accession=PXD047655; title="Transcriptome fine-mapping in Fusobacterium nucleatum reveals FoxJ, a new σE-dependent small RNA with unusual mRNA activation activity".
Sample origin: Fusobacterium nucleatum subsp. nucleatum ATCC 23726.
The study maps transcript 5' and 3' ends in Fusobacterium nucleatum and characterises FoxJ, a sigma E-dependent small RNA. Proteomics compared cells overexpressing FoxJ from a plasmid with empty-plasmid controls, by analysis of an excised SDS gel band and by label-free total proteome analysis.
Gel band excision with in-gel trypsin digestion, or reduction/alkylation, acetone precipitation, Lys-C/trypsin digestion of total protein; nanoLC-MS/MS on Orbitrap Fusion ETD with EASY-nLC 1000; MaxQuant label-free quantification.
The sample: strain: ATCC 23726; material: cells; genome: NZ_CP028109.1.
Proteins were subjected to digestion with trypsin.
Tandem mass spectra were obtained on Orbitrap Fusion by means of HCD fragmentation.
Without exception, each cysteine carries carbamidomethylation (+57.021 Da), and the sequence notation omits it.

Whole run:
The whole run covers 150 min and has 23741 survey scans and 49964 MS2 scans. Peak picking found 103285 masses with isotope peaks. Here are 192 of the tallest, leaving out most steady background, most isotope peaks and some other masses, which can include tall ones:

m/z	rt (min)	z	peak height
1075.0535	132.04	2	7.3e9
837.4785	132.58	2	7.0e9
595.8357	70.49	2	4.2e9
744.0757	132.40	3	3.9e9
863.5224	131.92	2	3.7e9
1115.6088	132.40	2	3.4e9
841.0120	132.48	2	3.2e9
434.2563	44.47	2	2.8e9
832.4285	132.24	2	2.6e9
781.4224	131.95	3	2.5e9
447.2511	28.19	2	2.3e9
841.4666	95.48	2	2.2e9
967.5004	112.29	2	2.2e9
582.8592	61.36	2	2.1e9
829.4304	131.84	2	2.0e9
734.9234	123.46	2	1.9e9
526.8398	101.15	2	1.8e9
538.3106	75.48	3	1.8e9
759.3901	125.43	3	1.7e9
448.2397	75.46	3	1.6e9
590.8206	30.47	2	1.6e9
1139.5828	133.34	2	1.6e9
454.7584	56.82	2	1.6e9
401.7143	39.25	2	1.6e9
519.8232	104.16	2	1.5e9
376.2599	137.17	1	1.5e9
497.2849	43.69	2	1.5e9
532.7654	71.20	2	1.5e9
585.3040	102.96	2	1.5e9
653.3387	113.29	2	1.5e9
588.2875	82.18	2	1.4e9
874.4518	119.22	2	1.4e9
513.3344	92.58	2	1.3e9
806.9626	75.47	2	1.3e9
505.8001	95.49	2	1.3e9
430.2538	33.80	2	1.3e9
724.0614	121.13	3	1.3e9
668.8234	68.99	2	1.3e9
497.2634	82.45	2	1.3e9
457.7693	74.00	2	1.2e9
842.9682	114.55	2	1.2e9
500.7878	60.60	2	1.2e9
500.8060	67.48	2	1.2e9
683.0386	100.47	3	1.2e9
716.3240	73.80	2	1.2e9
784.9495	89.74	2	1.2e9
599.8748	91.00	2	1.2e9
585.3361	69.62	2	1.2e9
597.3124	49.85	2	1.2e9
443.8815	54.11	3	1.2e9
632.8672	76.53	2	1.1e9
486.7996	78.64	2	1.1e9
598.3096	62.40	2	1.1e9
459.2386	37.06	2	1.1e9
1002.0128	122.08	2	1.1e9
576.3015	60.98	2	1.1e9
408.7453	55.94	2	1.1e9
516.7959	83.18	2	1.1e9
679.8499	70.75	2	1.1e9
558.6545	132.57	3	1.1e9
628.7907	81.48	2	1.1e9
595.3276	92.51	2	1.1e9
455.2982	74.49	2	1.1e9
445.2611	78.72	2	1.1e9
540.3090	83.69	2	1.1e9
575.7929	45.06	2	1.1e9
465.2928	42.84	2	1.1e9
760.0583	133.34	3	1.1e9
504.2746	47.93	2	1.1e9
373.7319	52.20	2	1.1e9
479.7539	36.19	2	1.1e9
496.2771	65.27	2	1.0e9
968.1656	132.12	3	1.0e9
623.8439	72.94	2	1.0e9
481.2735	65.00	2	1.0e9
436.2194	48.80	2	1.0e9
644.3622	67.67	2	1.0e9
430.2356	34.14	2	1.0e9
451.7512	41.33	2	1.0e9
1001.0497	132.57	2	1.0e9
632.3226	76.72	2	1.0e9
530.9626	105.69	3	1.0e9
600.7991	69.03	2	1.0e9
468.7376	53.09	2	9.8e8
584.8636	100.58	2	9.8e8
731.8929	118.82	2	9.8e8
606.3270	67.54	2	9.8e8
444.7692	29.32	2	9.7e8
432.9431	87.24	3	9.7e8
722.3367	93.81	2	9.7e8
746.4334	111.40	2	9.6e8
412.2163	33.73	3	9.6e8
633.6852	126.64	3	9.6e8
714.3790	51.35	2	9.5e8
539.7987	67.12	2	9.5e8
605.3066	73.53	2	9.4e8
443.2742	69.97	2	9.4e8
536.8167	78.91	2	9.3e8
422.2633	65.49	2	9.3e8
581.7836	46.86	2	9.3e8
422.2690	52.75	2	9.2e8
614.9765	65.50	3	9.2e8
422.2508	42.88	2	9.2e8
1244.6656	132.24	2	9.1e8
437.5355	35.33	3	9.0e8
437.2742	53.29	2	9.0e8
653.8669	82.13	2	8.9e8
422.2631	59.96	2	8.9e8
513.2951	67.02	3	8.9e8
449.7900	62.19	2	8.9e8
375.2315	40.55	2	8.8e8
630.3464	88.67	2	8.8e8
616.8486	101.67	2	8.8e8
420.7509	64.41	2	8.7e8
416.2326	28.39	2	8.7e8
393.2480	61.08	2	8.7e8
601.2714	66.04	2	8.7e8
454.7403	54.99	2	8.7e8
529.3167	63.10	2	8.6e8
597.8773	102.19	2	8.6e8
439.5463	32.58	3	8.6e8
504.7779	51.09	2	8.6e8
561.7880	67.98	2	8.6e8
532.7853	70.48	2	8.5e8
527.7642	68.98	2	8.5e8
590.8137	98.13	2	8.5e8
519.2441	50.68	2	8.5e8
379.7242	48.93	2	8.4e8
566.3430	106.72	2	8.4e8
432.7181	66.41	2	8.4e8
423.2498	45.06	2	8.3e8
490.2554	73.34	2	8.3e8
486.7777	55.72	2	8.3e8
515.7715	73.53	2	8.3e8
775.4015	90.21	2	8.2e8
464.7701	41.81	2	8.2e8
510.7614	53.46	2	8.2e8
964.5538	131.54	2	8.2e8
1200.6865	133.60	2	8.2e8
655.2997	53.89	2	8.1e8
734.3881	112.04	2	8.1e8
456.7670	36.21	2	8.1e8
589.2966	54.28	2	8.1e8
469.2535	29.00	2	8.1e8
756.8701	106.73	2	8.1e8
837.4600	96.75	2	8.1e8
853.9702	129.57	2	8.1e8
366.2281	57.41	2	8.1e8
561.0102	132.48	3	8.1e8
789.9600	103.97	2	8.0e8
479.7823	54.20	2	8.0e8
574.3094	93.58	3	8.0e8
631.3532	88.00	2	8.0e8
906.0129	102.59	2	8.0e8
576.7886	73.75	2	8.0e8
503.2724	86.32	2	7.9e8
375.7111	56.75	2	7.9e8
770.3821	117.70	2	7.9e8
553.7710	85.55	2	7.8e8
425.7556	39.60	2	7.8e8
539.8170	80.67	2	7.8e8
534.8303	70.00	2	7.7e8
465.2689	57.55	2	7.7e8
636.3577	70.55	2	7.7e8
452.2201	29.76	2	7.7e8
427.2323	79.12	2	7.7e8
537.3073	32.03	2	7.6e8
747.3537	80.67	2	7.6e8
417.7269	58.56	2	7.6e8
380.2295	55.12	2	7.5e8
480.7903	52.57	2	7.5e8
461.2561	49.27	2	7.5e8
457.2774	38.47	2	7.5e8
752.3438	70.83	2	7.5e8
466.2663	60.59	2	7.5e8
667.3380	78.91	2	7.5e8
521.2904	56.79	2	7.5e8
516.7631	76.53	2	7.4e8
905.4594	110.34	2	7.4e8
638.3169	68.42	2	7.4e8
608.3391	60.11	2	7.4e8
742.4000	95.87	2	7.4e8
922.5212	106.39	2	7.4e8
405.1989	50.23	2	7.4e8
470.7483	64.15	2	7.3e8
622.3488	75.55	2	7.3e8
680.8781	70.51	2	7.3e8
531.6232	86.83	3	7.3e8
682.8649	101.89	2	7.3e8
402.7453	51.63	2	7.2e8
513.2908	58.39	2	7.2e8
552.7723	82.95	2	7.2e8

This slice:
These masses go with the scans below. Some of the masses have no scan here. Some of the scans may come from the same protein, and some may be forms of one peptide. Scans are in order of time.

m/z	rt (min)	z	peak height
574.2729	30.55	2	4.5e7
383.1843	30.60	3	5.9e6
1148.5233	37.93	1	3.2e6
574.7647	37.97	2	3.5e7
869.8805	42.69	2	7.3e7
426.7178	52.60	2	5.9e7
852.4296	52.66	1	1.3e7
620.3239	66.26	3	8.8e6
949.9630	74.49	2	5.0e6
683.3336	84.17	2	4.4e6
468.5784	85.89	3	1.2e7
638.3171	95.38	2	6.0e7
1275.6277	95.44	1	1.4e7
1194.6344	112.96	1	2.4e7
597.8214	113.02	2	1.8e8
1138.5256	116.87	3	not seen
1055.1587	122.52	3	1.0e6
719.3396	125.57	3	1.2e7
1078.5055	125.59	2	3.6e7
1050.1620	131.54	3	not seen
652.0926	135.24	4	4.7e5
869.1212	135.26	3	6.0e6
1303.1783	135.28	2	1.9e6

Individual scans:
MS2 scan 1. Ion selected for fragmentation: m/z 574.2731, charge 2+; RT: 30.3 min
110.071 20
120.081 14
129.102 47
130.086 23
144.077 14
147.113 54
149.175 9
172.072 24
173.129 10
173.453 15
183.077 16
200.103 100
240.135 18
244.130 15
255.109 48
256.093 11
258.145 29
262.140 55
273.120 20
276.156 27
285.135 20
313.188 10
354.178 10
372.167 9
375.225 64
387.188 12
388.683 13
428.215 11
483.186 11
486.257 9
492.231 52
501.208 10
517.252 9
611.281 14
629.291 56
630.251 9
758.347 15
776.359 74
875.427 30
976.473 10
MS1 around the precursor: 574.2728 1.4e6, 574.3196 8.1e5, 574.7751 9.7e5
Matches:
1) NGTVFHSEEK - secure, 99%
Peak labels: y6 776.359, y5 629.291, y1 147.113, y4 492.231, b3-H2O 255.109, y1-H2O 129.102, y7 875.427, y2-H2O 258.145, y2 276.156, b2 172.072, y1-NH3 130.086, int FH 285.135, immonium H 110.071, b3 273.120, y6-H2O 758.347, immonium F 120.081, y5-H2O 611.281, a2 144.077, y6++ 388.683, y3-H2O 387.188, b3-NH3 256.093, int HSEE 483.186, b4-H2O 354.178, y8 976.473, int FHSE 501.208, y9++ 517.252, int FHS 372.167

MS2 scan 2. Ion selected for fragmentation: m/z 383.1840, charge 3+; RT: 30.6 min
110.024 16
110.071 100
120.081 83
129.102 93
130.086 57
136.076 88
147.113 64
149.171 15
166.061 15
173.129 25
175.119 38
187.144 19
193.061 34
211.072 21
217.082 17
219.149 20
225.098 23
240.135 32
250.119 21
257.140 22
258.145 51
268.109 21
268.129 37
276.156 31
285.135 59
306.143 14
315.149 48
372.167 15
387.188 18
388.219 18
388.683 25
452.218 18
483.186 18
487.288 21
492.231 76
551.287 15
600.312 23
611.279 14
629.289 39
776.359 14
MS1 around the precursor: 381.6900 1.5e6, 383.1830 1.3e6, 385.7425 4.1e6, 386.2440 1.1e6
Same neutral mass as scan 1, in a different charge state and at about the same time. Recurring here: that scan's y1, y2, y4, y5, y6 and y6++.
Matches:
1) NGTVFHSEEK - secure, 99%
Peak labels: immonium H 110.071, y1-H2O 129.102, immonium F 120.081, y4 492.231, y1 147.113, int FH 285.135, y1-NH3 130.086, y2-H2O 258.145, y5++ 315.149, y5 629.289, y2 276.156, y6++ 388.683, int HS 225.098, int FH-CO 257.140, int HSEE 483.186, y3-H2O 387.188, int SE 217.082, int FHS 372.167, y6 776.359, y5-H2O 611.279, y5-H2O++ 306.143

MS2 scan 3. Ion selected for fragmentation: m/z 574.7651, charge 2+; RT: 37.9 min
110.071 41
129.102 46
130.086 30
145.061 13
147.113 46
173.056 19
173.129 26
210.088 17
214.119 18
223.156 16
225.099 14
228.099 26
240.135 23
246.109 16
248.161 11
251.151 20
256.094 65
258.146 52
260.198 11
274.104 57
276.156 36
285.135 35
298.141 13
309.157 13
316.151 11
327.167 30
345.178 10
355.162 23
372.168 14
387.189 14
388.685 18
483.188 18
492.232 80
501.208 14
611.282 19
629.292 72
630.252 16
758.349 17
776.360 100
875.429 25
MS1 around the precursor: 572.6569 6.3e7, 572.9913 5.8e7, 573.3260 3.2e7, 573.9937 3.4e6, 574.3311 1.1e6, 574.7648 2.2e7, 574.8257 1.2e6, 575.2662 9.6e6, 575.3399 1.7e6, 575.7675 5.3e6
Against scan 1, the neutral mass is about 0.98 Da heavier. Recurring here: scan 1's y1, y2, y4, y5, y6, y6++ and y7. Moved by the same mass: that scan's b2 to 173.056, b3 to 274.104.
Matches:
1) N(deam)GTVFHSEEK - secure, 99%
Peak labels: y6 776.360, y4 492.232, y5 629.292, b3-H2O 256.094, b3 274.104, y2-H2O 258.146, y1 147.113, y1-H2O 129.102, immonium H 110.071, y2 276.156, int FH 285.135, y1-NH3 130.086, y7 875.429, b4-H2O 355.162, b2 173.056, y5-H2O 611.282, y6++ 388.685, int HSEE 483.188, y6-H2O 758.349, a3 246.109, int FHS 372.168, int FHSE 501.208, y3-H2O 387.189, int HS 225.099, a2 145.061

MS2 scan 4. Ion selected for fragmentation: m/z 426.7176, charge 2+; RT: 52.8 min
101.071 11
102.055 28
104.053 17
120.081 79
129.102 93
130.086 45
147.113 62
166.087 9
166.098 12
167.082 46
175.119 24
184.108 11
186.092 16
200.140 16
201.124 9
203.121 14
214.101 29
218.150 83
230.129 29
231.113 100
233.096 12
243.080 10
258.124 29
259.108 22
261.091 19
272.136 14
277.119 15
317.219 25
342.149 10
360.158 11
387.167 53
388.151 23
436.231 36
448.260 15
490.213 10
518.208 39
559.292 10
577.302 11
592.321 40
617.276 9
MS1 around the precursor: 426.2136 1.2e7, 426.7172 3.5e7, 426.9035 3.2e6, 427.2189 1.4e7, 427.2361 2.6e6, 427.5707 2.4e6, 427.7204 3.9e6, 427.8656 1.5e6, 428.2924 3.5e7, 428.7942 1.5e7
Matches:
1) QFEMVAK - secure, 99%
Peak labels: y1-H2O 129.102, y2 218.150, immonium F 120.081, y1 147.113, b3-H2O 387.167, y1-NH3 130.086, b4-H2O 518.208, b2-H2O 258.124, immonium E 102.055, y3 317.219, b3-NH3 388.151, b2-NH3 259.108, int EM 261.091, immonium M 104.053, y2-H2O 200.140, y4 448.260, int FE 277.119, int EM-CO 233.096, y5 577.302, a1 101.071, int EMV 360.158, y5-H2O 559.292, int EM-H2O 243.080, int EMV-H2O 342.149, b5-H2O 617.276, y2-NH3 201.124

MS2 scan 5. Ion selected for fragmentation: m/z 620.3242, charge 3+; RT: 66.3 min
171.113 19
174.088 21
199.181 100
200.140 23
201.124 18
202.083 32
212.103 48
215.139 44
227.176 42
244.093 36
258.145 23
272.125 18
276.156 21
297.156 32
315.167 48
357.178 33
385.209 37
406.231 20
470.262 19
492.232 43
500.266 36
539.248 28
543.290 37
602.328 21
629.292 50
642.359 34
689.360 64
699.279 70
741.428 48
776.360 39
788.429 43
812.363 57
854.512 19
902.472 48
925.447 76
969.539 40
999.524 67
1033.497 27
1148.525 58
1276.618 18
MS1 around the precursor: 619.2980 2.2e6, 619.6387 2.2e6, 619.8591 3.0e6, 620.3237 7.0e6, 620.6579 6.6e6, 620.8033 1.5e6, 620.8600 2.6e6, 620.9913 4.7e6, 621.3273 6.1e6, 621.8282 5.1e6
Relative to scan 3, the neutral mass is about 710.44 Da heavier. Shared peaks include that scan's y2, y4, y5 and y6.
Matches:
1) LLENIKN(deam)GTVFHSEEK - secure, 99%
Peak labels: a2 199.181, y10 1148.525, y5 629.292, y4 492.232, b2 227.176, y6 776.360, int LEN 357.178, y9 1033.497, y2-H2O 258.145, y2 276.156, b4 470.262, y11 1276.618

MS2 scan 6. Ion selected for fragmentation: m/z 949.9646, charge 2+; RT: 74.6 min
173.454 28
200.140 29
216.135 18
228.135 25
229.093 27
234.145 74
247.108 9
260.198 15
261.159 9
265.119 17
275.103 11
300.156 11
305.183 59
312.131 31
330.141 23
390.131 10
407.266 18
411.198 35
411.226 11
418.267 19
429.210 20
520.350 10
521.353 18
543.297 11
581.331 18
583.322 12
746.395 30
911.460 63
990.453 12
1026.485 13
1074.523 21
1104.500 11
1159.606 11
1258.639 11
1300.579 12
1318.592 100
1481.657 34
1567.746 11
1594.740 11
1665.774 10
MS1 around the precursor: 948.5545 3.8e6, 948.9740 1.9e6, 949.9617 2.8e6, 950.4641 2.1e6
Matches:
1) EYDPLRTDNVDYIASK - probable, 90%
Peak labels: b11 1318.592, y2 234.145, y3 305.183, b12 1481.657, y13++ 746.395, y4 418.267, y2-H2O 216.135, y5 581.331, a2 265.119, int PLRTD 583.322, b11-H2O 1300.579, b8 990.453, b13 1594.740, b9 1104.500, b2-H2O 275.103, b3-H2O 390.131, b14 1665.774

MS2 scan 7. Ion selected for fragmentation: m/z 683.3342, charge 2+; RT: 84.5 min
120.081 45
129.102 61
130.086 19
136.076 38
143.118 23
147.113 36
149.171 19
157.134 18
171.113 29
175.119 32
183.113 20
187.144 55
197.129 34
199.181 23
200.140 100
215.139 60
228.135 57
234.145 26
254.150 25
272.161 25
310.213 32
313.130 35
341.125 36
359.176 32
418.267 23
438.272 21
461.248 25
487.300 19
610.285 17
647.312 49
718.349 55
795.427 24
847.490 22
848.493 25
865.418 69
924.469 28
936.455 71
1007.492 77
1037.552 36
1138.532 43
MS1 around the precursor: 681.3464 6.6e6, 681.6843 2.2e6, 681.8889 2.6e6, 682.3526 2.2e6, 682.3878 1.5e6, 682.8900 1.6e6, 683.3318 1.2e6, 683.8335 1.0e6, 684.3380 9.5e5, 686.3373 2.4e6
Matches:
1) NLMAAFAGESQAR - secure, 99%
Peak labels: a2 200.140, y10 1007.492, y9 936.455, y8 865.418, b2 228.135, y7 718.349, y6 647.312, immonium F 120.081, y11 1138.532, b3 359.176, y1 175.119, y4 461.248

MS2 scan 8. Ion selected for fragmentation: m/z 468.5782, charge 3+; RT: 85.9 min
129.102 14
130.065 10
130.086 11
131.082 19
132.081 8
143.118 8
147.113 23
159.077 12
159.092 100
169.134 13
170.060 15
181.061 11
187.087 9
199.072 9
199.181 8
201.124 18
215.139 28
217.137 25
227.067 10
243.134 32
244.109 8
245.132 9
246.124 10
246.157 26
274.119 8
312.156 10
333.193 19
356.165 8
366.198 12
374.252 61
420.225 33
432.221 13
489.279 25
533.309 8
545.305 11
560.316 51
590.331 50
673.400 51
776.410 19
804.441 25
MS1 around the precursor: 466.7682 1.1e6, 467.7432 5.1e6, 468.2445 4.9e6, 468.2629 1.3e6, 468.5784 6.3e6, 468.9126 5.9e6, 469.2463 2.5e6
Matches:
1) EDIELMLADARK - secure, 99%
Peak labels: y3 374.252, y5 560.316, y6 673.400, y7 804.441, y4 489.279, y1 147.113, y1-H2O 129.102, y1-NH3 130.086, b2-H2O 227.067
Likely interfering peptide: GTWGISWK, 2+, precursor 467.74. Ions: b2 159.077, y2 333.193, y3 420.225, y4 533.309, y5 590.331, y6 776.410

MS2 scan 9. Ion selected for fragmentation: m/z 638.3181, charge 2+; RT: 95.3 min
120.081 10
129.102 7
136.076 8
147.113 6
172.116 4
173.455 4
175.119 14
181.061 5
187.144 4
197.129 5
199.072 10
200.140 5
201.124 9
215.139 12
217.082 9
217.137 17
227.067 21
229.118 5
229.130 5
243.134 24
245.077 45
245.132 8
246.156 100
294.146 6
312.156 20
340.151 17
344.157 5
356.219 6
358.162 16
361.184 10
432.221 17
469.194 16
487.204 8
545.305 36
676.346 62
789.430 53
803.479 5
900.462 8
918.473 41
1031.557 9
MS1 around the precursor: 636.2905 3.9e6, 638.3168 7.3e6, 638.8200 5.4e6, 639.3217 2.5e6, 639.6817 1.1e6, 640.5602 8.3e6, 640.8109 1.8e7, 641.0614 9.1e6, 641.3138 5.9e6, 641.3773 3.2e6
Relative to scan 8, this peptide measures about 128.09 Da lighter. Moved by the same mass: scan 8's y3 to 246.156 (y2 here), y4 to 361.184 (y3 here), y5 to 432.221 (y4 here), y6 to 545.305 (y5 here), y7 to 676.346 (y6 here).
Matches:
1) EDIELMLADAR - secure, 99%
Peak labels: y2 246.156, y6 676.346, y7 789.430, b2 245.077, y8 918.473, y5 545.305, int IE 243.134, b2-H2O 227.067, int LM-CO 217.137, y4 432.221, b3-H2O 340.151, b3 358.162, b4-H2O 469.194, y1 175.119, int IE-CO 215.139, y3 361.184, a2 217.082, int DI-CO 201.124, y9 1031.557, int LM 245.132, y8-H2O 900.462, b4 487.204, int IEL 356.219, y2-NH3 229.130, int DI 229.118, y3-NH3 344.157

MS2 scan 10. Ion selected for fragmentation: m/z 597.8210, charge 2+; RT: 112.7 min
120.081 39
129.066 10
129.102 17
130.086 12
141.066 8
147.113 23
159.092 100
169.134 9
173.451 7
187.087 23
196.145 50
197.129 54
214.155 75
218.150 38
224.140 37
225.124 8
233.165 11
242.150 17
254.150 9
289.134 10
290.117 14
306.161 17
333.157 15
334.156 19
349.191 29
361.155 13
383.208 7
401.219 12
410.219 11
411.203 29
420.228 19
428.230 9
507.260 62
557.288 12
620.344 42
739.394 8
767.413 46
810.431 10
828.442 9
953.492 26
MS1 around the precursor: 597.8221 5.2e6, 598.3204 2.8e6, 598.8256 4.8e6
Matches:
1) QLWFISAMAK - secure, 99%
Peak labels: immonium W 159.092, a2 214.155, y5 507.260, y7 767.413, y6 620.344, immonium F 120.081, y2 218.150, b2-H2O 224.140, y3 349.191, b3-NH3 411.203, y8 953.492, y1 147.113, int WF 334.156, y4 420.228, int WF-CO 306.161, b2 242.150, y1-H2O 129.102, int SAM 290.117, int SAMA 361.155, b4-H2O 557.288, y1-NH3 130.086, b3-H2O 410.219, b3 428.230, b7-H2O 828.442, b2-NH3 225.124

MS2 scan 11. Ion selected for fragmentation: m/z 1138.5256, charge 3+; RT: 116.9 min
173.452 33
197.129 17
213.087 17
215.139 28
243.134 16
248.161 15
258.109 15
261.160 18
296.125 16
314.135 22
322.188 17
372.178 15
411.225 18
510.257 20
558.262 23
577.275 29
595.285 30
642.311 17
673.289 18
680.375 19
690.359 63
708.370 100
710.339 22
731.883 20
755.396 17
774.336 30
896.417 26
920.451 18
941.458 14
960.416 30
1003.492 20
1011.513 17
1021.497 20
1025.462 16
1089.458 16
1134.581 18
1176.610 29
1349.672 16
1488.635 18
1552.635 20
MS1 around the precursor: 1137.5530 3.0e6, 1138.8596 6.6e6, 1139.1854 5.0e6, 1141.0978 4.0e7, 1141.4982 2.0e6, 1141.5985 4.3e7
Matches:
1) ALHGDTIPDTLTNLADAAAGENYEWTDM(ox)YTK - secure, 99%
Peak labels: b7 708.370, b7-H2O 690.359, y7 960.416, y6 774.336, b6 595.285, b6-H2O 577.275, int TI 215.139, y7-CH4SO 896.417, y4 558.262, y6-CH4SO 710.339, int PDT 314.135, y12 1552.635, b10-H2O 1003.492, b14++ 731.883, b10 1021.497, a7 680.375, b11 1134.581, y12-CH4SO 1488.635, y3 411.225, b9 920.451, y5 673.289, b3 322.188, int PD 213.087, int TI-H2O 197.129, int PDTLTN 642.311, b13 1349.672, y8-CH4SO 1025.462, y8 1089.458, int PDT-H2O 296.125, y2 248.161, int ADA 258.109

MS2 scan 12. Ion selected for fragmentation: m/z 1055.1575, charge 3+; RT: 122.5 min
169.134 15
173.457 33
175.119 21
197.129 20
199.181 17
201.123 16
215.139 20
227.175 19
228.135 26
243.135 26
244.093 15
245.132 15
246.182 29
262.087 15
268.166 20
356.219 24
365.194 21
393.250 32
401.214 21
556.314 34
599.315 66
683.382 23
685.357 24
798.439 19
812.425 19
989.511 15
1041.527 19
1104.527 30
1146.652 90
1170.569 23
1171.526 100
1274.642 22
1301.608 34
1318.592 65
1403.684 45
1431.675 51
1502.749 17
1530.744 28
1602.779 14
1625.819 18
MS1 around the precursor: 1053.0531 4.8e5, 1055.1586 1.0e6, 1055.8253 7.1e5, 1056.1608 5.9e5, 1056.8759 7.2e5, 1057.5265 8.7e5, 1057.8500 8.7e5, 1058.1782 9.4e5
Matches:
1) IREVANEEDDFLVANM(ox)MEDQIEYFVK - probable, 95%
Peak labels: b10 1171.526, b11 1318.592, b12 1431.675, a12 1403.684, y4 556.314, y10 1301.608, y3 393.250, y2 246.182, b13 1530.744, int IE 243.135, y5 685.357, b6 683.382, y9 1170.569, int IE-CO 215.139, y3++ 197.129, y8 1041.527, y6 798.439, b7 812.425, a13 1502.749, int NM(ox) 262.087, int NE 244.093

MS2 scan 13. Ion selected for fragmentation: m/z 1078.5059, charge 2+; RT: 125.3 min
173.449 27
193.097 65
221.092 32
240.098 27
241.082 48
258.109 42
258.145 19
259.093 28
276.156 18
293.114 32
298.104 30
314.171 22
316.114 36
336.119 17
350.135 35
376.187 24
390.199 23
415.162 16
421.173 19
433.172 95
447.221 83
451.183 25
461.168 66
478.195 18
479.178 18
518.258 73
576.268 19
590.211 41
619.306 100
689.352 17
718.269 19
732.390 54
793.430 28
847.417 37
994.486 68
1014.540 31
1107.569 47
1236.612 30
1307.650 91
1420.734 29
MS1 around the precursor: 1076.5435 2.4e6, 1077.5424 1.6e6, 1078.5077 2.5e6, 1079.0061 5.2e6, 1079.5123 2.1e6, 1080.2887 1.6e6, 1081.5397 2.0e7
Matches:
1) EEGYEQIAELFDITAGNEK - secure, 99%
Peak labels: y6 619.306, y12 1307.650, y4 447.221, y5 518.258, y9 994.486, b4-H2O 461.168, int GY-CO 193.097, y7 732.390, b2-H2O 241.082, y10 1107.569, int EQ 258.109, b5-H2O 590.211, y8 847.417, b3 316.114, int EGY 350.135, int YE 293.114, int GY 221.092, b3-H2O 298.104, y11 1236.612, y13 1420.734, b2 259.093, int EQ-H2O 240.098, a4 451.183, int LFD 376.187, y3 390.199, int IAE 314.171, y2-H2O 258.145, b6-H2O 718.269, int YEQ 421.173, y2 276.156, b4 479.178, int GYEQ 478.195

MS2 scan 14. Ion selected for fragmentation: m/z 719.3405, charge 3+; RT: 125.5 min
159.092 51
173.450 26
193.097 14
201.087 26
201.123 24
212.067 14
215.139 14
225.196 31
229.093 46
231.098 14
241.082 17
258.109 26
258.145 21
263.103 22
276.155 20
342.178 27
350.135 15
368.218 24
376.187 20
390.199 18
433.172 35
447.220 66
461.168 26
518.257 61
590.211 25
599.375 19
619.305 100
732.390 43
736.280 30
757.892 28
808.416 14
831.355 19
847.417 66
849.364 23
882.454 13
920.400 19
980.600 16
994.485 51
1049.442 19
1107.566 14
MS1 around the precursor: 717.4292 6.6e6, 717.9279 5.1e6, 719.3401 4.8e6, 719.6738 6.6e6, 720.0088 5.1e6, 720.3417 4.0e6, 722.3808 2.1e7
Same neutral mass as scan 13, at another charge and at about the same time. The peaks in common include that scan's y3, y4, y5, y6, y7, y8, y9 and y10.
Matches:
1) EEGYEQIAELFDITAGNEK - secure, 99%
Peak labels: y6 619.305, y4 447.220, y8 847.417, y5 518.257, y9 994.485, y7 732.390, b6 736.280, b4-H2O 461.168, int AE 201.087, int EQ 258.109, b5-H2O 590.211, b7 849.364, int FD 263.103, y2-H2O 258.145, int LFD 376.187, y2 276.155, b7-H2O 831.355, b9 1049.442, b8 920.400, y3 390.199, b2-H2O 241.082, int EGY 350.135, int IT 215.139, y10 1107.566, a2 231.098

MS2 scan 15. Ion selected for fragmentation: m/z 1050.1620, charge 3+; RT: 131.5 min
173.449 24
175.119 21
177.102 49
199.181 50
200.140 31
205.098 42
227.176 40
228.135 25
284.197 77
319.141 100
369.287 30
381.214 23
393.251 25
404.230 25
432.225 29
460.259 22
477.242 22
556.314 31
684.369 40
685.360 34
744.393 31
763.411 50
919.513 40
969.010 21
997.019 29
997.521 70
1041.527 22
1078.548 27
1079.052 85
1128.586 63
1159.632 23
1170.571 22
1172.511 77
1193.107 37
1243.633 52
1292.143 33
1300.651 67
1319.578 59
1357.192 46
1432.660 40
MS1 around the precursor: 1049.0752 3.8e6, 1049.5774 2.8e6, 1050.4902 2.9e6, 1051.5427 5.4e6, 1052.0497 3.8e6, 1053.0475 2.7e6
Relative to scan 12, this peptide measures about 14.99 Da lighter. Shared peaks include that scan's y3, y4, y5, y8 and y9.
Matches:
1) IREVAN(deam)EEDDFLVANMMEDQIEYFVK - probable, 85%
Peak labels: b10 1172.511, int LVA 284.197, b11 1319.578, b12 1432.660, b6 684.369, y5 685.360, y4 556.314, y3 393.251, y9 1170.571, y8 1041.527

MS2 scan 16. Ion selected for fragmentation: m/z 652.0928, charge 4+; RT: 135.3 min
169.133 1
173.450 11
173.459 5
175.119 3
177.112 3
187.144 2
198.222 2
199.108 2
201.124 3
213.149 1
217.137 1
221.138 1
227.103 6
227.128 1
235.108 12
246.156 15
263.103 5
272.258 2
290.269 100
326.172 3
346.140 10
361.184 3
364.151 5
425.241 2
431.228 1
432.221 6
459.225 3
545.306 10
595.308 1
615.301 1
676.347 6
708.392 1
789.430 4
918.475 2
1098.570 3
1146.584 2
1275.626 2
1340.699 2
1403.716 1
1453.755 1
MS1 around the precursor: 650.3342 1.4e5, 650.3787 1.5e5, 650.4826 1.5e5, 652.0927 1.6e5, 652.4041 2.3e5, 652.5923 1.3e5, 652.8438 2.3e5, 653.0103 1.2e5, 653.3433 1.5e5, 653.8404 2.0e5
Relative to scan 9, the neutral mass is about 1329.72 Da heavier. Shared peaks include that scan's y1, y2, y3, y4, y5, y6, y7 and y8.
Matches:
1) DFTIPEVVTSIKEDIELMLADAR - secure, 99%
Peak labels: y2 246.156, a2 235.108, y5 545.306, b3-H2O 346.140, y4 432.221, y6 676.347, b2 263.103, b3 364.151, y7 789.430, b4-H2O 459.225, int PEV 326.172, y1 175.119, y3 361.184, y8 918.475, y11 1275.626, int PEVV 425.241, y10 1146.584, y12 1403.716

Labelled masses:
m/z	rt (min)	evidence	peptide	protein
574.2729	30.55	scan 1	NGTVFHSEEK	rbr
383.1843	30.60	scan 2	NGTVFHSEEK	rbr
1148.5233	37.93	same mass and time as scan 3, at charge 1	N(deam)GTVFHSEEK	rbr
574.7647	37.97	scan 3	N(deam)GTVFHSEEK	rbr
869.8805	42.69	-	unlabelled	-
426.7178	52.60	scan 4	QFEMVAK	rbr
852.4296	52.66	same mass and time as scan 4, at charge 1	QFEMVAK	rbr
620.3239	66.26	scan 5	LLENIKN(deam)GTVFHSEEK	rbr
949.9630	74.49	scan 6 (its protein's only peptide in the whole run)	EYDPLRTDNVDYIASK	Acyltransferase (D5RF56) (rests on one peptide)
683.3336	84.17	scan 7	NLMAAFAGESQAR	rbr
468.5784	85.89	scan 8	EDIELMLADARK	Ferritin-like protein (D5RCM1)
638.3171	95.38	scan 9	EDIELMLADAR	Ferritin-like protein (D5RCM1)
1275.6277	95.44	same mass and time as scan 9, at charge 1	EDIELMLADAR	Ferritin-like protein (D5RCM1)
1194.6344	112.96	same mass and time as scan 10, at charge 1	QLWFISAMAK	Ferritin-like protein (D5RCM1)
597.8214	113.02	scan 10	QLWFISAMAK	Ferritin-like protein (D5RCM1)
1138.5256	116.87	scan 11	ALHGDTIPDTLTNLADAAAGENYEWTDM(ox)YTK	rbr
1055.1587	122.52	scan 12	IREVANEEDDFLVANM(ox)MEDQIEYFVK	Ferritin-like protein (D5RCM1)
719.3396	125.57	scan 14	EEGYEQIAELFDITAGNEK	rbr
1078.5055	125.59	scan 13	EEGYEQIAELFDITAGNEK	rbr
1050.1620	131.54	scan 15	IREVAN(deam)EEDDFLVANMMEDQIEYFVK	Ferritin-like protein (D5RCM1)
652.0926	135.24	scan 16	DFTIPEVVTSIKEDIELMLADAR	Ferritin-like protein (D5RCM1)
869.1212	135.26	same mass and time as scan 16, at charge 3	DFTIPEVVTSIKEDIELMLADAR	Ferritin-like protein (D5RCM1)
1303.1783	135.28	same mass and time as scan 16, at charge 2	DFTIPEVVTSIKEDIELMLADAR	Ferritin-like protein (D5RCM1)

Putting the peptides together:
- Scans 1, 2, 3, 4, 5, 7, 11, 13 and 14: 6 peptides of Rubredoxin (rbr, D5RD91). These scans cover residues 19-31, 43-61, 70-100, 116-122 and 134-149 of its 187 residues.
- Scans 8, 9, 10, 12, 15 and 16: 5 peptides of Ferritin-like protein (HMPREF0397_0956, D5RCM1). These scans cover residues 85-144 of its 144 residues.